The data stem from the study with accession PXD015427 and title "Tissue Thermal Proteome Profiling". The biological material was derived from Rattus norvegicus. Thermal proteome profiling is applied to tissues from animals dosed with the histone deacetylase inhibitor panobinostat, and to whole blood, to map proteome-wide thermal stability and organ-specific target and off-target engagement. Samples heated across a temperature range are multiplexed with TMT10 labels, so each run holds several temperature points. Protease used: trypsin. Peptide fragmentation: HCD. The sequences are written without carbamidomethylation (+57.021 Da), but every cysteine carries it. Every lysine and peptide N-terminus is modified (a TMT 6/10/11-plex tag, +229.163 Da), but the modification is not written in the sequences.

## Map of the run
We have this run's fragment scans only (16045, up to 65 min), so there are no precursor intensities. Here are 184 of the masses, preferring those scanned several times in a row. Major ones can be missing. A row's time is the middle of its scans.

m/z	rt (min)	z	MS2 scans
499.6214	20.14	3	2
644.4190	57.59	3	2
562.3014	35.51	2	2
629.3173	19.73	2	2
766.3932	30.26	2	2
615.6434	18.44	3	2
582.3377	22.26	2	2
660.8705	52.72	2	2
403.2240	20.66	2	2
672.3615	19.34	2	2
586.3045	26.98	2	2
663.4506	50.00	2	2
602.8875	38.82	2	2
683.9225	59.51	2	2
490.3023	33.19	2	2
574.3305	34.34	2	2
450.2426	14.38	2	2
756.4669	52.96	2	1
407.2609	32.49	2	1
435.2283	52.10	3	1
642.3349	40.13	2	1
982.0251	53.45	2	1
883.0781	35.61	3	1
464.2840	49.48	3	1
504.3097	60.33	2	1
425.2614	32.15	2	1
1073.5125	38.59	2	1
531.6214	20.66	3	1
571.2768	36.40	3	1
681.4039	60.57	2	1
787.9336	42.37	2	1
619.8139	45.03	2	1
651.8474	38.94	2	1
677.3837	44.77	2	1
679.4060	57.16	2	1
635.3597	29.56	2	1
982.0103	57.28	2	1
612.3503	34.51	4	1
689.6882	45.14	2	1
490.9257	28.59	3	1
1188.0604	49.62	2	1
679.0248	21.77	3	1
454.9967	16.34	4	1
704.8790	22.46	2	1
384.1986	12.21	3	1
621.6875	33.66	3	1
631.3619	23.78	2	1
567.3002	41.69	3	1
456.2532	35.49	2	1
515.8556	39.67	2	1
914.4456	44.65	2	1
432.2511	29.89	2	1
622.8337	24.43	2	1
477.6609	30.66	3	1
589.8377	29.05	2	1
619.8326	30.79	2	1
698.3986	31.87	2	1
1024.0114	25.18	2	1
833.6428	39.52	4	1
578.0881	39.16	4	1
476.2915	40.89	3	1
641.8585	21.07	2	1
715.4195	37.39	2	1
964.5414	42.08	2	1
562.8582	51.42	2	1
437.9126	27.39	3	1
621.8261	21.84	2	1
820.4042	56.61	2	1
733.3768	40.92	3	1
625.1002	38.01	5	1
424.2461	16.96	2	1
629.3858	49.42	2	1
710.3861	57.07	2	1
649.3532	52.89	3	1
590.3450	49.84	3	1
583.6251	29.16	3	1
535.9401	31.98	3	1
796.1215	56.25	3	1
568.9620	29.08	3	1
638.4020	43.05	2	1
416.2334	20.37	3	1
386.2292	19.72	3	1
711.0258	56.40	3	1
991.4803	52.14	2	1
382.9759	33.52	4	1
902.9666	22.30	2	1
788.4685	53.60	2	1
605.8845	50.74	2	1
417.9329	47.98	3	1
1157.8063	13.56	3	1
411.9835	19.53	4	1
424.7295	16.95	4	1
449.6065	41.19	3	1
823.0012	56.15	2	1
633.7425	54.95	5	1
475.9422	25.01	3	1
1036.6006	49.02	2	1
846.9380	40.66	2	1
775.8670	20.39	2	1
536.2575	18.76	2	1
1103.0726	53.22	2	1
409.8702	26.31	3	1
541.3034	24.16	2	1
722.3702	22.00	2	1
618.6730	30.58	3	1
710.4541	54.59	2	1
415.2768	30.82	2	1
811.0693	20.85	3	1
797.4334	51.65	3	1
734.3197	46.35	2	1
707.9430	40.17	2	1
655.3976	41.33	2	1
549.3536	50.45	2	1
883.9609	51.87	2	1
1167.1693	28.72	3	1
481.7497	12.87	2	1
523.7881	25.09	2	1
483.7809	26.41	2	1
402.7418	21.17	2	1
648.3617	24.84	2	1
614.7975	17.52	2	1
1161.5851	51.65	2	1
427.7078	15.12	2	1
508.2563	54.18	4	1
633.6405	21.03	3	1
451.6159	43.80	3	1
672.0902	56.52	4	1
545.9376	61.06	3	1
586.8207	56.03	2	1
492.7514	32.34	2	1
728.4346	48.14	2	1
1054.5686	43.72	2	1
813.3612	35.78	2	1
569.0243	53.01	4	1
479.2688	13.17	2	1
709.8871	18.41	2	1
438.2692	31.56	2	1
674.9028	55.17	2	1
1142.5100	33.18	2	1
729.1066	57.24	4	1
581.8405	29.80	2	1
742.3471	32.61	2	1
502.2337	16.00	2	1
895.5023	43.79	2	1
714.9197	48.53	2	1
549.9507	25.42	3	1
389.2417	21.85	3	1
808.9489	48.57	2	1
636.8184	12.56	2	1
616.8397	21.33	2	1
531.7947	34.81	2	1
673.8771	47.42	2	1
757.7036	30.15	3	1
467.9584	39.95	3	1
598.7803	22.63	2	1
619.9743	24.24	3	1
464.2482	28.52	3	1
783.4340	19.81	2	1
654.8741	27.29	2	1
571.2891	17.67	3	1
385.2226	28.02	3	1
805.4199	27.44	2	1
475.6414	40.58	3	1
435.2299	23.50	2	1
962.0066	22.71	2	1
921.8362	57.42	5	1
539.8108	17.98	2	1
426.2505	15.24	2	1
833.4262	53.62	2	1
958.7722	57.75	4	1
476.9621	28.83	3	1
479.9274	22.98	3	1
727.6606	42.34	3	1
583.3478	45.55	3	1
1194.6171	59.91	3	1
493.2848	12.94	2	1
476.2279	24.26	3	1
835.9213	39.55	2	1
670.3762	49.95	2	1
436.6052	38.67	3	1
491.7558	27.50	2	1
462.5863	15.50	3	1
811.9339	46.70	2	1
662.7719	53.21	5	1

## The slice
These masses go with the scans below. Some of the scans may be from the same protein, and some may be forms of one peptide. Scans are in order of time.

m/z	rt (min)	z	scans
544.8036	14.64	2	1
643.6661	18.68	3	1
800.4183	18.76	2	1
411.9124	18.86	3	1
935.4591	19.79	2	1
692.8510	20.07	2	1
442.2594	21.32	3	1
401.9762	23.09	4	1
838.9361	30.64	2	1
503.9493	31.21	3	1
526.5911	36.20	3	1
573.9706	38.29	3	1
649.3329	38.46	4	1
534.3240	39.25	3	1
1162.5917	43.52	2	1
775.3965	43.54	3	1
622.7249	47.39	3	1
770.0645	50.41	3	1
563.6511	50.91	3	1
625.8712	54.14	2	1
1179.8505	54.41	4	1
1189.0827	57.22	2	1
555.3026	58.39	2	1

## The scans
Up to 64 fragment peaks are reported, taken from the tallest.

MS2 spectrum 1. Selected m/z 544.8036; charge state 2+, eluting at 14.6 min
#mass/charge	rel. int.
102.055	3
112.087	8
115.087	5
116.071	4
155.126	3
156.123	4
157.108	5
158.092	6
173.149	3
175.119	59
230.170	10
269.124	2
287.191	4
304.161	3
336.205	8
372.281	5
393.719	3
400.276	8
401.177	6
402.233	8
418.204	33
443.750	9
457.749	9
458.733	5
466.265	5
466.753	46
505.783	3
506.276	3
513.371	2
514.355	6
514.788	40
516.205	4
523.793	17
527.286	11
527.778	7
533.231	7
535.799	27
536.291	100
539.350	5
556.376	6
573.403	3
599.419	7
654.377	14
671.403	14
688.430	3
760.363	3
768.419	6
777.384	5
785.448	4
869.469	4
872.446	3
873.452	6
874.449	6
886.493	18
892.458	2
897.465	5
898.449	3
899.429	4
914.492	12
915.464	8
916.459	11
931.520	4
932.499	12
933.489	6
Best hit: GIRDNER
P(correct): 0.98
Ion assignments: 175.119: y1, 304.161: y2, 418.204: y3, 533.231: y4, 287.191: b1, 400.276: b2, 556.376: b3, 671.403: b4, 336.205: b4^2+, 785.448: b5, 914.492: b6, 457.749: b6^2+, 157.108: y1-H2O, 158.092: y1-NH3, 401.177: y3-NH3, 516.205: y4-NH3, 539.350: b3-NH3, 654.377: b4-NH3, 768.419: b5-NH3, 897.465: b6-NH3, 372.281: a2, 886.493: a6, 535.799: parent-H2O^2+, 536.291: parent-NH3^2+, 102.055: Imm-E, 112.087: Imm-R-NH3, 230.170: whole tag

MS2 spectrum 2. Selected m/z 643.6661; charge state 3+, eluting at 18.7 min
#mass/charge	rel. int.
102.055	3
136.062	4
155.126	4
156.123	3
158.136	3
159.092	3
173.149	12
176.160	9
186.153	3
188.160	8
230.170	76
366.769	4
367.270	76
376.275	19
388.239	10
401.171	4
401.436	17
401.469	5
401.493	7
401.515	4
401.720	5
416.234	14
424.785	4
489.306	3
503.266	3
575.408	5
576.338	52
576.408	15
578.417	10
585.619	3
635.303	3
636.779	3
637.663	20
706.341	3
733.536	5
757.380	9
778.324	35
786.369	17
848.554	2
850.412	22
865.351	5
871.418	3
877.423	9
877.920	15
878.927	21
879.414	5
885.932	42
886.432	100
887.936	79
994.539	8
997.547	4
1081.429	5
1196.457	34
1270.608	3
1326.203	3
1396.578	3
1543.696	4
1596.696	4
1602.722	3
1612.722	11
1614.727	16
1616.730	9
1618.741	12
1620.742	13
Best hit: GESCDSSEDKK
P(correct): 0.99
Ion assignments: 376.275: y1, 733.536: y2, 367.270: y2^2+, 848.554: y3, 424.785: y3^2+, 489.306: y4^2+, 576.338: y6^2+, 757.380: y9^2+, 416.234: b2, 503.266: b3, 778.324: b5, 865.351: b6, 1081.429: b8, 1196.457: b9, 388.239: a2, 637.663: parent-H2O^3+, 102.055: Imm-E, 230.170: whole tag

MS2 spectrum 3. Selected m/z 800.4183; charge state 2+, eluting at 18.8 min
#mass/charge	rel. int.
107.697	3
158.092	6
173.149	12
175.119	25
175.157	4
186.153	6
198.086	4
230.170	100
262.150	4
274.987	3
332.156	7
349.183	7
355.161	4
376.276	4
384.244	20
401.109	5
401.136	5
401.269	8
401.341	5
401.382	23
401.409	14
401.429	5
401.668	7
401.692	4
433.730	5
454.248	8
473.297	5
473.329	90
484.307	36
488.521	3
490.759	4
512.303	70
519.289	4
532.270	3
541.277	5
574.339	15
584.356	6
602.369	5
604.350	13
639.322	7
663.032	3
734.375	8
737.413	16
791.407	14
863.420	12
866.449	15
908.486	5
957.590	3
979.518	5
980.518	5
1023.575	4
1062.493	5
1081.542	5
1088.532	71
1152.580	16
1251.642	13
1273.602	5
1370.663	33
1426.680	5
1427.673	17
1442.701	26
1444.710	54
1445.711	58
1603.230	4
Best hit: PGQPQEQSAVSSR
P(correct): 0.99
Ion assignments: 175.119: y1, 262.150: y2, 349.183: y3, 519.289: y5, 734.375: y7, 863.420: y8, 1088.532: y10, 1273.602: y12, 384.244: b2, 512.303: b3, 737.413: b5, 866.449: b6, 1081.542: b8, 1152.580: b9, 1251.642: b10, 158.092: y1-NH3, 332.156: y3-NH3, 484.307: a3, 791.407: parent-H2O^2+, 355.161: int. PQE, 230.170: whole tag

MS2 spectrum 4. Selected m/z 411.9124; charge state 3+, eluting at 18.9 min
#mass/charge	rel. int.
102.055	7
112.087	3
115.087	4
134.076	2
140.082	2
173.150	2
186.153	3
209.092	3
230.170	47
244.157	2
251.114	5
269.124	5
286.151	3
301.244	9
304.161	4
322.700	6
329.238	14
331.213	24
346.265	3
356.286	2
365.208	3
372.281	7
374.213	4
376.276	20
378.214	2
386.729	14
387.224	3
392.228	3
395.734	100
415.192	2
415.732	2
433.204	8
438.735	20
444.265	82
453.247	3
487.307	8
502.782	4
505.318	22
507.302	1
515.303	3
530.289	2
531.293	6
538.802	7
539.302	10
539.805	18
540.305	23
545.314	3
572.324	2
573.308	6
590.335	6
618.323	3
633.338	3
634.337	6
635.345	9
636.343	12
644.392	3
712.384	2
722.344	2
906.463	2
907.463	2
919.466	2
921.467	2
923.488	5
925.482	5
Best hit: VSAQNEK
P(correct): 0.90
Ion assignments: 376.276: y1, 505.318: y2, 374.213: y4^2+, 453.247: y6^2+, 329.238: b1, 487.307: b3, 244.157: y2-H2O^2+, 365.208: y4-H2O^2+, 712.384: b5-NH3, 301.244: a1, 102.055: Imm-E, 230.170: whole tag

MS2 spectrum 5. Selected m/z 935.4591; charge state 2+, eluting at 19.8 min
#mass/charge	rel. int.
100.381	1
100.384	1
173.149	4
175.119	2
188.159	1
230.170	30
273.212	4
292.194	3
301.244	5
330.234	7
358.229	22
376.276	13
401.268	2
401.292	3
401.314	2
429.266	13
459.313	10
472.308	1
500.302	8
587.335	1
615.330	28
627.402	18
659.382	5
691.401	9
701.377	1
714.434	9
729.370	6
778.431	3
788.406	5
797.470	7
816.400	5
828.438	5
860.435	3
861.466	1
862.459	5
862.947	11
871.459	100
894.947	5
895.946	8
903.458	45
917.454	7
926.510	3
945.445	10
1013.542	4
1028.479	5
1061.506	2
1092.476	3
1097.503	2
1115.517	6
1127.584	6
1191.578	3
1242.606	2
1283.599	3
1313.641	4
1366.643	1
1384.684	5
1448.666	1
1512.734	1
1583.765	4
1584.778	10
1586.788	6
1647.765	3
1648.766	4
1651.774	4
Best hit: QAADNSEM[+15.9949]SPAM[+15.9949]K
P(correct): 0.99
Ion assignments: 376.276: y1, 691.401: y4, 778.431: y5, 358.229: b1, 429.266: b2, 500.302: b3, 615.330: b4, 729.370: b5, 816.400: b6, 945.445: b7, 1092.476: b8, 459.313: y2-CH4SO, 627.402: y4-CH4SO, 714.434: y5-CH4SO, 861.466: y6-CH4SO, 1028.479: b8-CH4SO, 1115.517: b9-CH4SO, 1283.599: b11-CH4SO, 330.234: a1, 401.268: a2, 472.308: a3, 587.335: a4, 701.377: a5, 788.406: a6, 917.454: a7, 903.458: parent-CH4SO^2+, 230.170: whole tag

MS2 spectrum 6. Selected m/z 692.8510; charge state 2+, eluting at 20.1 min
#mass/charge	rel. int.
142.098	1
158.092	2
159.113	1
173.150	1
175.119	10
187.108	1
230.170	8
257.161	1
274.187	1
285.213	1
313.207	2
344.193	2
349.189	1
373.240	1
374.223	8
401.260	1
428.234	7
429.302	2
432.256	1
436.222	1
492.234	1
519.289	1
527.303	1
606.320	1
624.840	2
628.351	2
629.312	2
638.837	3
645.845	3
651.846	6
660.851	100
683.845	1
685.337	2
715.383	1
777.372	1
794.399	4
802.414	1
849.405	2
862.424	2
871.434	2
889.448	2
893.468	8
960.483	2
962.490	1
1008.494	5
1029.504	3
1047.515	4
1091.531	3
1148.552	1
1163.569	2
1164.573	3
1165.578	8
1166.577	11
Best hit: M[+15.9949]DVTSSSASVR
P(correct): 0.99
Ion assignments: 175.119: y1, 274.187: y2, 432.256: y4, 519.289: y5, 606.320: y6, 794.399: y8, 893.468: y9, 1008.494: y10, 492.234: b2, 158.092: y1-NH3, 257.161: y2-NH3, 344.193: y3-NH3, 777.372: y8-NH3, 428.234: b2-CH4SO, 527.303: b3-CH4SO, 628.351: b4-CH4SO, 715.383: b5-CH4SO, 802.414: b6-CH4SO, 889.448: b7-CH4SO, 960.483: b8-CH4SO, 1047.515: b9-CH4SO, 660.851: parent-CH4SO^2+, 683.845: parent-H2O^2+, 230.170: whole tag

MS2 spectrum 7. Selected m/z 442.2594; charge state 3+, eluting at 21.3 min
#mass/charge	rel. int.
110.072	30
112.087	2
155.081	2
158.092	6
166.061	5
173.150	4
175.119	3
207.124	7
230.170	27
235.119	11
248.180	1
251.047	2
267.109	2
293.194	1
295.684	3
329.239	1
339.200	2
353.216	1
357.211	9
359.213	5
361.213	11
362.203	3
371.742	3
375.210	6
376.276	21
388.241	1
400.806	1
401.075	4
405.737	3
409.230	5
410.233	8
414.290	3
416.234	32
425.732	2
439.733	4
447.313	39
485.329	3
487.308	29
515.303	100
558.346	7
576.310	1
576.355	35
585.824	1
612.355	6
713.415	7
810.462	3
Best hit: EGVPHEAK
P(correct): 0.99
Ion assignments: 376.276: y1, 447.313: y2, 576.355: y3, 713.415: y4, 357.211: y4^2+, 810.462: y5, 405.737: y5^2+, 359.213: b1, 416.234: b2, 515.303: b3, 612.355: b4, 375.210: b5^2+, 439.733: b6^2+, 558.346: y3-H2O, 388.241: a2, 487.308: a3, 207.124: int. PH-CO, 235.119: int. PH, 267.109: int. HE, 110.072: Imm-H, 230.170: whole tag

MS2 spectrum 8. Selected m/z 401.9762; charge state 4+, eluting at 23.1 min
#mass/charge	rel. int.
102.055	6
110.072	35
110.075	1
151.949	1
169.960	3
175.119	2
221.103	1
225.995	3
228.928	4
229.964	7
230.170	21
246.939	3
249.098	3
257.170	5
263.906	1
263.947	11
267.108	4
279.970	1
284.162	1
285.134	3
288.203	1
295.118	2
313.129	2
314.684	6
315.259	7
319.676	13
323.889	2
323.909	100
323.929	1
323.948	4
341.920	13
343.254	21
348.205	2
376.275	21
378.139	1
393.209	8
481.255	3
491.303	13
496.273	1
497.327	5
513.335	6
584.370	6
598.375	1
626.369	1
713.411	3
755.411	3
Best hit: IPGEEHEAHK
P(correct): 0.99
Ion assignments: 376.275: y1, 513.335: y2, 257.170: y2^2+, 584.370: y3, 713.411: y4, 284.162: y5^3+, 343.254: b1, 497.327: b3, 626.369: b4, 755.411: b5, 348.205: y4-H2O^2+, 481.255: y6-H2O^2+, 315.259: a1, 598.375: a4, 102.055: Imm-E, 110.072: Imm-H, 230.170: whole tag

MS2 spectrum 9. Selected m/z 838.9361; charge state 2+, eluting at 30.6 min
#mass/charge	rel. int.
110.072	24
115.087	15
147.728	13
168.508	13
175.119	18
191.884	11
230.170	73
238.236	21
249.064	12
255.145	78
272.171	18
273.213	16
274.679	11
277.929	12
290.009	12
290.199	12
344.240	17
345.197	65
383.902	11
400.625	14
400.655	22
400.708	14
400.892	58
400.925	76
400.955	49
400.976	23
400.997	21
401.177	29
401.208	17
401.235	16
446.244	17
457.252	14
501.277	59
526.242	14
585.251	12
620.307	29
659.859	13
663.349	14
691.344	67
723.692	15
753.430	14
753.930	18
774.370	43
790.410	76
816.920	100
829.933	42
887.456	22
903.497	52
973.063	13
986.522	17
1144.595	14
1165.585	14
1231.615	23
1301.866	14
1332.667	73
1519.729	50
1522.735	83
Best hit: DTSSAVLSGEGATPR
P(correct): 0.99
Ion assignments: 175.119: y1, 272.171: y2, 501.277: y5, 774.370: y8, 887.456: y9, 986.522: y10, 1144.595: y12, 1231.615: y13, 1332.667: y14, 345.197: b1, 446.244: b2, 620.307: b4, 691.344: b5, 790.410: b6, 903.497: b7, 255.145: y2-NH3, 663.349: a5, 829.933: parent-H2O^2+, 230.170: whole tag

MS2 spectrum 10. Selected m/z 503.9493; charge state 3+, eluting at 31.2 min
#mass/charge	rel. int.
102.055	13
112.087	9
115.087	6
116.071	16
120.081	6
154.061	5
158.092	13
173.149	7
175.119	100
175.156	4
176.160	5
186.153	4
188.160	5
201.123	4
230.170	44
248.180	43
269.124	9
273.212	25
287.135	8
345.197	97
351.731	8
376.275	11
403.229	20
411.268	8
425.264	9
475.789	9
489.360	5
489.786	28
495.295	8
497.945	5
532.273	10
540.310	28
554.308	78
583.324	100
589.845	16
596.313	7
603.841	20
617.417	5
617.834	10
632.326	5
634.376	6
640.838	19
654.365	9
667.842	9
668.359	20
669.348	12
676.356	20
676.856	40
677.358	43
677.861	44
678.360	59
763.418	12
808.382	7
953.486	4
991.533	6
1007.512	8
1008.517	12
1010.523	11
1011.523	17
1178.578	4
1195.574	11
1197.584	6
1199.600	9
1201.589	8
Best hit: N[+0.9840]KFEEVER
P(correct): 0.99
Ion assignments: 175.119: y1, 403.229: y3, 532.273: y4, 808.382: y6, 583.324: y7^2+, 345.197: b1, 351.731: b2^2+, 425.264: b3^2+, 489.786: b4^2+, 554.308: b5^2+, 603.841: b6^2+, 668.359: b7^2+, 158.092: y1-NH3, 287.135: y2-NH3, 497.945: parent-H2O^3+, 634.376: int. KFE, 763.418: int. KFEE, 102.055: Imm-E, 112.087: Imm-R-NH3, 120.081: Imm-F, 230.170: whole tag

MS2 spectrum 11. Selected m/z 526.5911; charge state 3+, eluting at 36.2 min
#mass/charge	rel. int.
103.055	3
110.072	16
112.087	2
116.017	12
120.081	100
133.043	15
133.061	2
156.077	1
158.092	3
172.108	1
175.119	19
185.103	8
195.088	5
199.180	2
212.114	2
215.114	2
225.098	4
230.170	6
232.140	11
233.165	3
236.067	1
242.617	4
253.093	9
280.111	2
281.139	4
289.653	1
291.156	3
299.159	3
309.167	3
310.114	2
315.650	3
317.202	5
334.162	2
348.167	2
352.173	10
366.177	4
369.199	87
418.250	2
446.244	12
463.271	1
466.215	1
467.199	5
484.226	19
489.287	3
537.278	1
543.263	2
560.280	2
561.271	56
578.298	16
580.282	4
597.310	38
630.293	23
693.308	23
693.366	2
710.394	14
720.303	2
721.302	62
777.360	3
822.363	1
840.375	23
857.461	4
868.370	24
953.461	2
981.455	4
Best hit: SEDCFILDHGR
P(correct): 0.99
Ion assignments: 175.119: y1, 232.140: y2, 369.199: y3, 185.103: y3^2+, 484.226: y4, 242.617: y4^2+, 597.310: y5, 299.159: y5^2+, 710.394: y6, 857.461: y7, 317.202: b1, 446.244: b2, 561.271: b3, 721.302: b4, 868.370: b5, 981.455: b6, 158.092: y1-NH3, 215.114: y2-NH3, 352.173: y3-NH3, 466.215: y4-H2O, 467.199: y4-NH3, 580.282: y5-NH3, 693.366: y6-NH3, 543.263: b3-H2O, 418.250: a2, 693.308: a4, 840.375: a5, 953.461: a6, 195.088: int. HG, 225.098: int. DH-CO, 253.093: int. DH, 310.114: int. DHG, 366.177: int. LDH, 110.072: Imm-H, 112.087: Imm-R-NH3, 120.081: Imm-F, 133.043: Imm-C(cam), 230.170: whole tag

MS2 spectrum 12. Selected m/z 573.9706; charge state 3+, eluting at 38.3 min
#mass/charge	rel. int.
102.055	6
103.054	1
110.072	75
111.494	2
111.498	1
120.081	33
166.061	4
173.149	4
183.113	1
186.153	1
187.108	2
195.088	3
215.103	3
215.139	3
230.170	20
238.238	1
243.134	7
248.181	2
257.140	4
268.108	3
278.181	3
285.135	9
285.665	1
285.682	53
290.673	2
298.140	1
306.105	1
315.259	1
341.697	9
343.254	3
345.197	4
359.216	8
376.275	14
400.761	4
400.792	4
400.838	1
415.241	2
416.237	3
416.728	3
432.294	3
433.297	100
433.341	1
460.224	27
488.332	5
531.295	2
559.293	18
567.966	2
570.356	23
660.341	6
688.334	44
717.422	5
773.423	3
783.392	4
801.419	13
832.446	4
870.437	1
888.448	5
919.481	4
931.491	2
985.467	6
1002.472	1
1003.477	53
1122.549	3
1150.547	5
Best hit: DDVELSDFHGK
P(correct): 0.99
Ion assignments: 376.275: y1, 433.297: y2, 570.356: y3, 285.682: y3^2+, 717.422: y4, 359.216: y4^2+, 832.446: y5, 416.728: y5^2+, 919.481: y6, 345.197: b1, 460.224: b2, 559.293: b3, 688.334: b4, 801.419: b5, 888.448: b6, 1003.477: b7, 1150.547: b8, 870.437: b6-H2O, 985.467: b7-H2O, 531.295: a3, 660.341: a4, 773.423: a5, 1122.549: a8, 567.966: parent-H2O^3+, 187.108: int. DV-CO, 195.088: int. HG, 215.103: int. DV, 215.139: int. EL-CO, 243.134: int. EL, 257.140: int. FH-CO, 285.135: int. FH, 102.055: Imm-E, 110.072: Imm-H, 120.081: Imm-F, 230.170: whole tag

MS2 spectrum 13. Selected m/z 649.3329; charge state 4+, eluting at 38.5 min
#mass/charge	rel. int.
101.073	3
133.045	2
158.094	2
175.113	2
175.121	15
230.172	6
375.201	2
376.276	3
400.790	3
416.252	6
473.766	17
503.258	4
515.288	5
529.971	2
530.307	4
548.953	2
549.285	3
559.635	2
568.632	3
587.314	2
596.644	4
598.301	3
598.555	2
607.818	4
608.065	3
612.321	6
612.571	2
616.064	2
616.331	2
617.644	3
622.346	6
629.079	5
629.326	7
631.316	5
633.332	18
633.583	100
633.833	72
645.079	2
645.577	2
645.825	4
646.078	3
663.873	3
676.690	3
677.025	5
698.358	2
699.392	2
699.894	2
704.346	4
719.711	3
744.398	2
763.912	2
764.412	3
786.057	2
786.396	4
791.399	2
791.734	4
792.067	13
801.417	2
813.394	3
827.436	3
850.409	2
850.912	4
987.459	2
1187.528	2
Best hit: EKDDIQRAECM[+15.9949]LQQAER
P(correct): 0.99
Ion assignments: 175.121: y1, 375.201: y3, 503.258: y4, 631.316: y5, 744.398: y6, 416.252: b3^2+, 473.766: b4^2+, 530.307: b5^2+, 515.288: b9^3+, 568.632: b10^3+, 617.644: b11^3+, 158.094: y1-NH3, 827.436: y7-CH4SO, 663.873: b7-NH3^2+, 699.392: b8-NH3^2+, 763.912: b9-NH3^2+, 633.332: parent-CH4SO^4+, 645.079: parent-NH3^4+, 133.045: Imm-C(cam), 230.172: whole tag, 699.894: b8-NH3^2+ isotope, 764.412: b9-NH3^2+ isotope

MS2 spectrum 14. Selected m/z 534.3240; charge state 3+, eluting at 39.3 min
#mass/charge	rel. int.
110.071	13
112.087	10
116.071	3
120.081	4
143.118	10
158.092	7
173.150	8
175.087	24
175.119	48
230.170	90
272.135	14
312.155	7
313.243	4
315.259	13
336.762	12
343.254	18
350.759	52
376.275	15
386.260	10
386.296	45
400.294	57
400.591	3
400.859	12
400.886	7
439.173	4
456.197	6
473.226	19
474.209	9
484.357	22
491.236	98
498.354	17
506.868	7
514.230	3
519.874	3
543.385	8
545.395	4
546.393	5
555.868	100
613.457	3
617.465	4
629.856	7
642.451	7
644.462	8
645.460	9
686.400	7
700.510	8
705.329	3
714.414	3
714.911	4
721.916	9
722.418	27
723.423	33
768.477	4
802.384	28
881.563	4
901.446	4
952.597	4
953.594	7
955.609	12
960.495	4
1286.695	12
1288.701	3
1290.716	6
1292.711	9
Best hit: IKVPVDW[+15.9949]NR
P(correct): 0.75
Ion assignments: 175.119: y1, 491.236: y3, 705.329: y5, 802.384: y6, 901.446: y7, 629.856: y8^2+, 343.254: b1, 700.510: b2, 350.759: b2^2+, 400.294: b3^2+, 498.354: b5^2+, 555.868: b6^2+, 158.092: y1-NH3, 272.135: y2-NH3, 473.226: y3-H2O, 474.209: y3-NH3, 315.259: a1, 312.155: int. PVD, 514.230: int. PVDW[+15.9949], 112.087: Imm-R-NH3, 230.170: whole tag

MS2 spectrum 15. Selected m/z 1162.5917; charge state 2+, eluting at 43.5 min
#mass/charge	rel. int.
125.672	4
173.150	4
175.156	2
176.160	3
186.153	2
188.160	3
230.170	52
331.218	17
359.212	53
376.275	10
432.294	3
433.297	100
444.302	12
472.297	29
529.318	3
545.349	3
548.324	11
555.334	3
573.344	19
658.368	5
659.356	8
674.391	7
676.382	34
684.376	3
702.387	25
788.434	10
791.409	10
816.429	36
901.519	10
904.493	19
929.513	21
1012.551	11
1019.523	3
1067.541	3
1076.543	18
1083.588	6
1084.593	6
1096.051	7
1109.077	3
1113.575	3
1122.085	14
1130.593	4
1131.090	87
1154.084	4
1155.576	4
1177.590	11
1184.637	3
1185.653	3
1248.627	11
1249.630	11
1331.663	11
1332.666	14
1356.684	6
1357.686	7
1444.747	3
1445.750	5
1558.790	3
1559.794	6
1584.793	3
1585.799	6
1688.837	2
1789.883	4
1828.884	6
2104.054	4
Best hit: EITENLM[+15.9949]ATGDLDQDGK
P(correct): 0.99
Ion assignments: 376.275: y1, 433.297: y2, 548.324: y3, 676.382: y4, 791.409: y5, 904.493: y6, 1019.523: y7, 1177.590: y9, 359.212: b1, 472.297: b2, 573.344: b3, 702.387: b4, 816.429: b5, 929.513: b6, 1076.543: b7, 1248.627: b9, 658.368: y4-H2O, 659.356: y4-NH3, 1331.663: y11-CH4SO, 1444.747: y12-CH4SO, 1558.790: y13-CH4SO, 555.334: b3-H2O, 684.376: b4-H2O, 1012.551: b7-CH4SO, 1083.588: b8-CH4SO, 1184.637: b9-CH4SO, 1356.684: b11-CH4SO, 1584.793: b13-CH4SO, 331.218: a1, 444.302: a2, 545.349: a3, 674.391: a4, 788.434: a5, 901.519: a6, 1130.593: parent-CH4SO^2+, 1154.084: parent-NH3^2+, 230.170: whole tag, 1084.593: b8-CH4SO isotope, 1249.630: b9 isotope, 1332.666: y11-CH4SO isotope, 1357.686: b11-CH4SO isotope, 1445.750: y12-CH4SO isotope

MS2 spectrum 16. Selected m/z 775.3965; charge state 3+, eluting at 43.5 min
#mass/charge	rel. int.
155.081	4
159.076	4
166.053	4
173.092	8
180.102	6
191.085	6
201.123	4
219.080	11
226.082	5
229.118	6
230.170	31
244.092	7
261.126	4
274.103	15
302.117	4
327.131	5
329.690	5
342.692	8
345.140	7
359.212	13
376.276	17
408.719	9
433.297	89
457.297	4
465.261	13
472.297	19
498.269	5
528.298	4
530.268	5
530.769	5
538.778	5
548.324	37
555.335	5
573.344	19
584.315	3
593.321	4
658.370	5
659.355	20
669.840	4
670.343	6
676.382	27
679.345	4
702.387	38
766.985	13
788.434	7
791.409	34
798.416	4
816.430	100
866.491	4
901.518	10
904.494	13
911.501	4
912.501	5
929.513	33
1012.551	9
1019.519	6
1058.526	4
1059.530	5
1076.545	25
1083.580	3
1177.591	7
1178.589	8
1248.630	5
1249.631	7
Same neutral mass as scan 15, in a different charge state and at about the same time. The peaks in common include that scan's y1, y2, y3, y4, y5, y6, y7 and y9.
Best hit: EITENLM[+15.9949]ATGDLDQDGK
P(correct): 0.99
Ion assignments: 376.276: y1, 433.297: y2, 548.324: y3, 676.382: y4, 791.409: y5, 904.494: y6, 1019.519: y7, 538.778: y8^2+, 1177.591: y9, 359.212: b1, 472.297: b2, 573.344: b3, 702.387: b4, 816.430: b5, 929.513: b6, 1076.545: b7, 1248.630: b9, 658.370: y4-H2O, 659.355: y4-NH3, 329.690: y4-H2O^2+, 555.335: b3-H2O, 798.416: b5-H2O, 911.501: b6-H2O, 1012.551: b7-CH4SO, 1059.530: b7-NH3, 788.434: a5, 901.518: a6, 155.081: int. AT-H2O, 159.076: int. TG, 173.092: int. AT, 191.085: int. M[+15.9949]A-CO, 201.123: int. DL-CO, 219.080: int. M[+15.9949]A, 226.082: int. EN-H2O, 229.118: int. DL, 244.092: int. EN, 261.126: int. LM[+15.9949], 274.103: int. TGD, 327.131: int. TEN-H2O, 345.140: int. TEN, 230.170: whole tag, 1178.589: y9 isotope

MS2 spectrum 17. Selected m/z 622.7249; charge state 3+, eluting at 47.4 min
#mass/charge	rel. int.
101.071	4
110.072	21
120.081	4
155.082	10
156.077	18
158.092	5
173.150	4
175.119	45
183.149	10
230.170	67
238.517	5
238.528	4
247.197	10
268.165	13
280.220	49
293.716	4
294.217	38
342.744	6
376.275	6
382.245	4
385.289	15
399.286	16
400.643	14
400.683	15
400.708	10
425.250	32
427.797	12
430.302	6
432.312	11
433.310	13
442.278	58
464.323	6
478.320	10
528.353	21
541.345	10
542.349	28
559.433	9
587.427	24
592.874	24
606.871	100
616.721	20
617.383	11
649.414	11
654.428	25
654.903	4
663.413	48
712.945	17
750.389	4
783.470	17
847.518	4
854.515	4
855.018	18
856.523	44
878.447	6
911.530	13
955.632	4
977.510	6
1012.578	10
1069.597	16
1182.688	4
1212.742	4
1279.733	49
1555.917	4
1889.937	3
Best hit: KPLGTQELVPGLR
P(correct): 0.99
Ion assignments: 175.119: y1, 442.278: y4, 541.345: y5, 654.428: y6, 783.470: y7, 911.530: y8, 1012.578: y9, 1069.597: y10, 1182.688: y11, 1279.733: y12, 587.427: b1, 294.217: b1^2+, 342.744: b2^2+, 399.286: b3^2+, 427.797: b4^2+, 955.632: b5, 478.320: b5^2+, 542.349: b6^2+, 1212.742: b7, 606.871: b7^2+, 663.413: b8^2+, 712.945: b9^2+, 158.092: y1-NH3, 425.250: y4-NH3, 654.903: b8-NH3^2+, 559.433: a1, 616.721: parent-H2O^3+, 155.082: int. PG, 268.165: int. PLG, 101.071: Imm-Q, 230.170: whole tag

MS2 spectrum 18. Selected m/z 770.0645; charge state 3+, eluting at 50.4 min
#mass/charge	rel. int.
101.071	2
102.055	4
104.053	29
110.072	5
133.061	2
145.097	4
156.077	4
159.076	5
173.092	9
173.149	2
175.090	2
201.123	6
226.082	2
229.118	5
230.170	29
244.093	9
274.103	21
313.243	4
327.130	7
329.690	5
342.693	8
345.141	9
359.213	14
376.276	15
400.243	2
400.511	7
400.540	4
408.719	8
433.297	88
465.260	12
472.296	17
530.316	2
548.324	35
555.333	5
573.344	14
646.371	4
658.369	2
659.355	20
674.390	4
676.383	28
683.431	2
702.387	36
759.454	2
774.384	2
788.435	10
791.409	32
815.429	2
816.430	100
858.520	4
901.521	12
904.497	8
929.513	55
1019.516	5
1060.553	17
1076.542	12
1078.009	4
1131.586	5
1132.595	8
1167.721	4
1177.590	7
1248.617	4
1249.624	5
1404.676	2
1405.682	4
Relative to scan 16, this peptide measures about 16.00 Da lighter. Recurring here: scan 16's y1, y2, y3, y4, y5, y6, y7 and y9. Shifted by that mass: that scan's b7 to 1060.553.
Best hit: EITENLMATGDLDQDGK
P(correct): 0.99
Ion assignments: 376.276: y1, 433.297: y2, 548.324: y3, 676.383: y4, 791.409: y5, 904.497: y6, 1019.516: y7, 1076.542: y8, 1177.590: y9, 1248.617: y10, 359.213: b1, 472.296: b2, 573.344: b3, 702.387: b4, 816.430: b5, 929.513: b6, 1060.553: b7, 1131.586: b8, 1404.676: b11, 530.316: y3-H2O, 658.369: y4-H2O, 659.355: y4-NH3, 329.690: y4-H2O^2+, 774.384: y5-NH3, 555.333: b3-H2O, 674.390: a4, 788.435: a5, 901.521: a6, 145.097: int. AT-CO, 159.076: int. TG, 173.092: int. AT, 201.123: int. DL-CO, 226.082: int. EN-H2O, 229.118: int. DL, 244.093: int. EN, 274.103: int. TGD, 327.130: int. TEN-H2O, 345.141: int. TEN, 101.071: Imm-Q, 102.055: Imm-E, 104.053: Imm-M, 230.170: whole tag, 1249.624: y10 isotope, 1405.682: b11 isotope

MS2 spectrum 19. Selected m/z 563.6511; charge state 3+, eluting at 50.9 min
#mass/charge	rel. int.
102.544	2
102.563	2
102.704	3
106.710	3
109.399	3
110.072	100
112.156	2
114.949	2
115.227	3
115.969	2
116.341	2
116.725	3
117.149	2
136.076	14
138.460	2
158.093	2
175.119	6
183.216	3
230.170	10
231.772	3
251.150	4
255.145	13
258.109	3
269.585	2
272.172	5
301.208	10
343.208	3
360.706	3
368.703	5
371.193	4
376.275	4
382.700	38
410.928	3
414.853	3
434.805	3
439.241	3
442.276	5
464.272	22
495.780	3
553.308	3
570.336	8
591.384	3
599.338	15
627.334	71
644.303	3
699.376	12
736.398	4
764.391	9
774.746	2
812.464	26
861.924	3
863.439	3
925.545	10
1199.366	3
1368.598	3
Best hit: AYYHLLEQVAPR
P(correct): 0.99
Ion assignments: 175.119: y1, 272.172: y2, 343.208: y3, 442.276: y4, 570.336: y5, 699.376: y6, 812.464: y7, 925.545: y8, 301.208: b1, 464.272: b2, 627.334: b3, 764.391: b4, 382.700: b4^2+, 439.241: b5^2+, 495.780: b6^2+, 158.093: y1-NH3, 255.145: y2-NH3, 553.308: y5-NH3, 599.338: a3, 736.398: a4, 251.150: int. HL, 258.109: int. EQ, 371.193: int. LEQ, 110.072: Imm-H, 136.076: Imm-Y, 230.170: whole tag

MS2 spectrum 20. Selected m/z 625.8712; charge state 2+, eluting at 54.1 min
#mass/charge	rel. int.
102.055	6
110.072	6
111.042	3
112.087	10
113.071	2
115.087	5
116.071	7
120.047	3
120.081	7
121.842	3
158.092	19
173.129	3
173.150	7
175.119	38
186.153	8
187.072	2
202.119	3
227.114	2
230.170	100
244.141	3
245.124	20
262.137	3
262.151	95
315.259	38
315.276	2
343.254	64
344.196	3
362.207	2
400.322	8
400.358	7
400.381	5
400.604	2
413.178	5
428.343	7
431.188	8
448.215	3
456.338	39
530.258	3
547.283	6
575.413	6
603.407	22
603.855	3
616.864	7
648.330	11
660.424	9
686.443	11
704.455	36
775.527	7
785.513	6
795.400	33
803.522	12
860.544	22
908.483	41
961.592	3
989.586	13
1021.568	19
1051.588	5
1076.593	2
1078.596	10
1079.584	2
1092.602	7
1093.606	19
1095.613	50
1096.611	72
Best hit: LIFTVGESR
P(correct): 0.99
Ion assignments: 175.119: y1, 262.151: y2, 448.215: y4, 547.283: y5, 648.330: y6, 795.400: y7, 908.483: y8, 343.254: b1, 456.338: b2, 603.407: b3, 704.455: b4, 803.522: b5, 860.544: b6, 989.586: b7, 158.092: y1-NH3, 244.141: y2-H2O, 245.124: y2-NH3, 431.188: y4-NH3, 530.258: y5-NH3, 686.443: b4-H2O, 785.513: b5-H2O, 315.259: a1, 428.343: a2, 575.413: a3, 775.527: a5, 961.592: a7, 616.864: parent-H2O^2+, 187.072: int. GE, 344.196: int. IFT-H2O, 362.207: int. IFT, 102.055: Imm-E, 112.087: Imm-R-NH3, 120.081: Imm-F, 230.170: whole tag

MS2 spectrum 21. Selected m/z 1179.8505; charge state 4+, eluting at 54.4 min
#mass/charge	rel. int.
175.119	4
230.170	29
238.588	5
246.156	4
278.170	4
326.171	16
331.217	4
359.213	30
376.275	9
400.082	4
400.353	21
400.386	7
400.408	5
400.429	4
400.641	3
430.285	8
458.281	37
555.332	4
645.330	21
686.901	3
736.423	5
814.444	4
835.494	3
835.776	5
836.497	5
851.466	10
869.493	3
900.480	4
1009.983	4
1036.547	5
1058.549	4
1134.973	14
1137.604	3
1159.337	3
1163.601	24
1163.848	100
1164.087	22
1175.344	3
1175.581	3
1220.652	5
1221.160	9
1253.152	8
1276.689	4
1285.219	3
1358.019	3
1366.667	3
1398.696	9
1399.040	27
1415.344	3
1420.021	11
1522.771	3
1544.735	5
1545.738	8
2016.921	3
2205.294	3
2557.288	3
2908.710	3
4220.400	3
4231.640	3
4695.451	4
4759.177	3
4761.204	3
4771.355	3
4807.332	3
Best hit: EVPPPQQPLRPPSPAEDEKM[+15.9949]PPYDEETQAIIDAAQEAR isolated at M+2
P(correct): 0.25
Next best: EVPPPQQ[+0.9840]PLRPPSPAEDEKM[+15.9949]PPYDEETQAIIDAAQEAR isolated at M+1 - 0.05; EVPPPQ[+0.9840]QPLRPPSPAEDEKM[+15.9949]PPYDEETQAIIDAAQEAR isolated at M+1 - 0.05
Deamidation and a 13C precursor both add about 1 Da.
Ion assignments (top candidate): 175.119: y1, 246.156: y2, 645.330: y6, 359.213: b1, 458.281: b2, 555.332: b3, 1398.696: y13-NH3, 331.217: a1, 430.285: a2, 230.170: whole tag

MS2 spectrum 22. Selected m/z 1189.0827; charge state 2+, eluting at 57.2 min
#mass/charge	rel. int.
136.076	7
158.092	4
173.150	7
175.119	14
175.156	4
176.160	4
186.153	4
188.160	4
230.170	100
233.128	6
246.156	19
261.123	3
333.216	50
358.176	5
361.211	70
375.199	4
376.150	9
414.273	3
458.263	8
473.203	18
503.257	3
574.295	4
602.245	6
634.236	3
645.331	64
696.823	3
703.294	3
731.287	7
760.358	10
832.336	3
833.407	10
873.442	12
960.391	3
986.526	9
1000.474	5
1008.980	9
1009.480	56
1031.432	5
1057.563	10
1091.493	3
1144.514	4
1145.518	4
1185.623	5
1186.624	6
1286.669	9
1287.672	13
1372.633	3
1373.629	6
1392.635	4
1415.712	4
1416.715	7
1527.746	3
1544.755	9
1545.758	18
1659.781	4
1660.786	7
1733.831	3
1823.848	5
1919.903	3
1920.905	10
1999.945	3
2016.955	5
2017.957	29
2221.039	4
Best hit: MPPYDEETQAIIDAAQEAR
P(correct): 0.99
Ion assignments: 175.119: y1, 246.156: y2, 375.199: y3, 503.257: y4, 574.295: y5, 645.331: y6, 760.358: y7, 873.442: y8, 986.526: y9, 1057.563: y10, 1185.623: y11, 1286.669: y12, 1415.712: y13, 1544.755: y14, 1659.781: y15, 1919.903: y17, 2016.955: y18, 1008.980: y18^2+, 361.211: b1, 458.263: b2, 833.407: b5, 1091.493: b7, 158.092: y1-NH3, 358.176: y3-NH3, 1000.474: y18-NH3^2+, 1373.629: b10-H2O, 333.216: a1, 233.128: int. PY-CO, 261.123: int. PY, 376.150: int. PYD, 473.203: int. PPYD, 602.245: int. PPYDE, 634.236: int. PYDEE, 731.287: int. PPYDEE, 136.076: Imm-Y, 230.170: whole tag, 1186.624: y11 isotope, 1287.672: y12 isotope, 1660.786: y15 isotope

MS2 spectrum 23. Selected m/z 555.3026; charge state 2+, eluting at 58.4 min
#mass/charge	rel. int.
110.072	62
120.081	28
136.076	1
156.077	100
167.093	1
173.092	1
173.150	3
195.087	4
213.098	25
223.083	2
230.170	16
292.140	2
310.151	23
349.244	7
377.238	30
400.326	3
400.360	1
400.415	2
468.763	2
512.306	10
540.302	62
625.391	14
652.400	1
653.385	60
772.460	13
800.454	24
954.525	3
Best hit: FYLFPGH
P(correct): 0.99
Ion assignments: 156.077: y1, 213.098: y2, 310.151: y3, 377.238: b1, 540.302: b2, 653.385: b3, 800.454: b4, 954.525: b6, 195.087: y2-H2O, 292.140: y3-H2O, 349.244: a1, 512.306: a2, 625.391: a3, 772.460: a4, 110.072: Imm-H, 120.081: Imm-F, 136.076: Imm-Y, 230.170: whole tag

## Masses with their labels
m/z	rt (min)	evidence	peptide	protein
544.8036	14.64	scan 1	GIRDNER	Gsn
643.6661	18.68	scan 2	GESCDSSEDKK	Atrx
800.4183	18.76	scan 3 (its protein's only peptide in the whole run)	PGQPQEQSAVSSR	Sec23b (rests on one peptide)
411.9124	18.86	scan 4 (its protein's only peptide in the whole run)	VSAQNEK	Ttn (rests on one peptide)
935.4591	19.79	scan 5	QAADNSEM[+15.9949]SPAM[+15.9949]K	Atrx
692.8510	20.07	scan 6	M[+15.9949]DVTSSSASVR	Akr7a3
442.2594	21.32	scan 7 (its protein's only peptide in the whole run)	EGVPHEAK	Zfyve1 (rests on one peptide)
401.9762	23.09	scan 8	IPGEEHEAHK	Atrx
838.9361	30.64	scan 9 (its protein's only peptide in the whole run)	DTSSAVLSGEGATPR	Per1 (rests on one peptide)
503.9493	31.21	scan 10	N[+0.9840]KFEEVER	Prkcsh
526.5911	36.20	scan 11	SEDCFILDHGR	Gsn
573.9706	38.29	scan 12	DDVELSDFHGK	Pdpr
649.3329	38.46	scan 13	EKDDIQRAECM[+15.9949]LQQAER	Lcp1
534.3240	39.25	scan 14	IKVPVDW[+15.9949]NR (uncertain)	Lcp1, if the peptide is right
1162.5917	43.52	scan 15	EITENLM[+15.9949]ATGDLDQDGK	Lcp1
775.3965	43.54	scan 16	EITENLM[+15.9949]ATGDLDQDGK	Lcp1
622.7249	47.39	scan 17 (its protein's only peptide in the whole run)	KPLGTQELVPGLR	Usp19 (rests on one peptide)
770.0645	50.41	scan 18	EITENLMATGDLDQDGK	Lcp1
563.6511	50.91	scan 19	AYYHLLEQVAPR	Lcp1
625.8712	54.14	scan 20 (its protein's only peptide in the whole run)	LIFTVGESR	Dtx3l (rests on one peptide)
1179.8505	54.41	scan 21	EVPPPQQPLRPPSPAEDEKM[+15.9949]PPYDEETQAIIDAAQEAR isolated at M+2 (only a guess)	Prkcsh, if the peptide is right
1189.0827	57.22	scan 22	MPPYDEETQAIIDAAQEAR	Prkcsh
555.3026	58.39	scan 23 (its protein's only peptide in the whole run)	FYLFPGH	Casp1 (rests on one peptide)

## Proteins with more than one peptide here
- Scans 1 and 11: 2 peptides of Gelsolin (Gsn, Q68FP1). These scans cover residues 244-250 and 326-336 of its 780 residues.
- Scans 2, 5 and 8: 3 peptides of Transcriptional regulator ATRX (Atrx, A0A8I6GFB1). These scans cover residues 375-387, 473-482 and 1055-1065 of its 2471 residues.
- Scans 10 and 22: 2 peptides of Glucosidase 2 subunit beta (Prkcsh, F7EM53). These scans cover residues 353-379 of its 525 residues. Scan 21 may belong here too.
- Scans 13, 15, 16, 18 and 19: 3 peptides of Lymphocyte cytosolic protein 1 (Lcp1, A0A8I6G984). These scans cover residues 144-160, 390-401 and 419-435 of its 719 residues. Scan 14 may belong here too.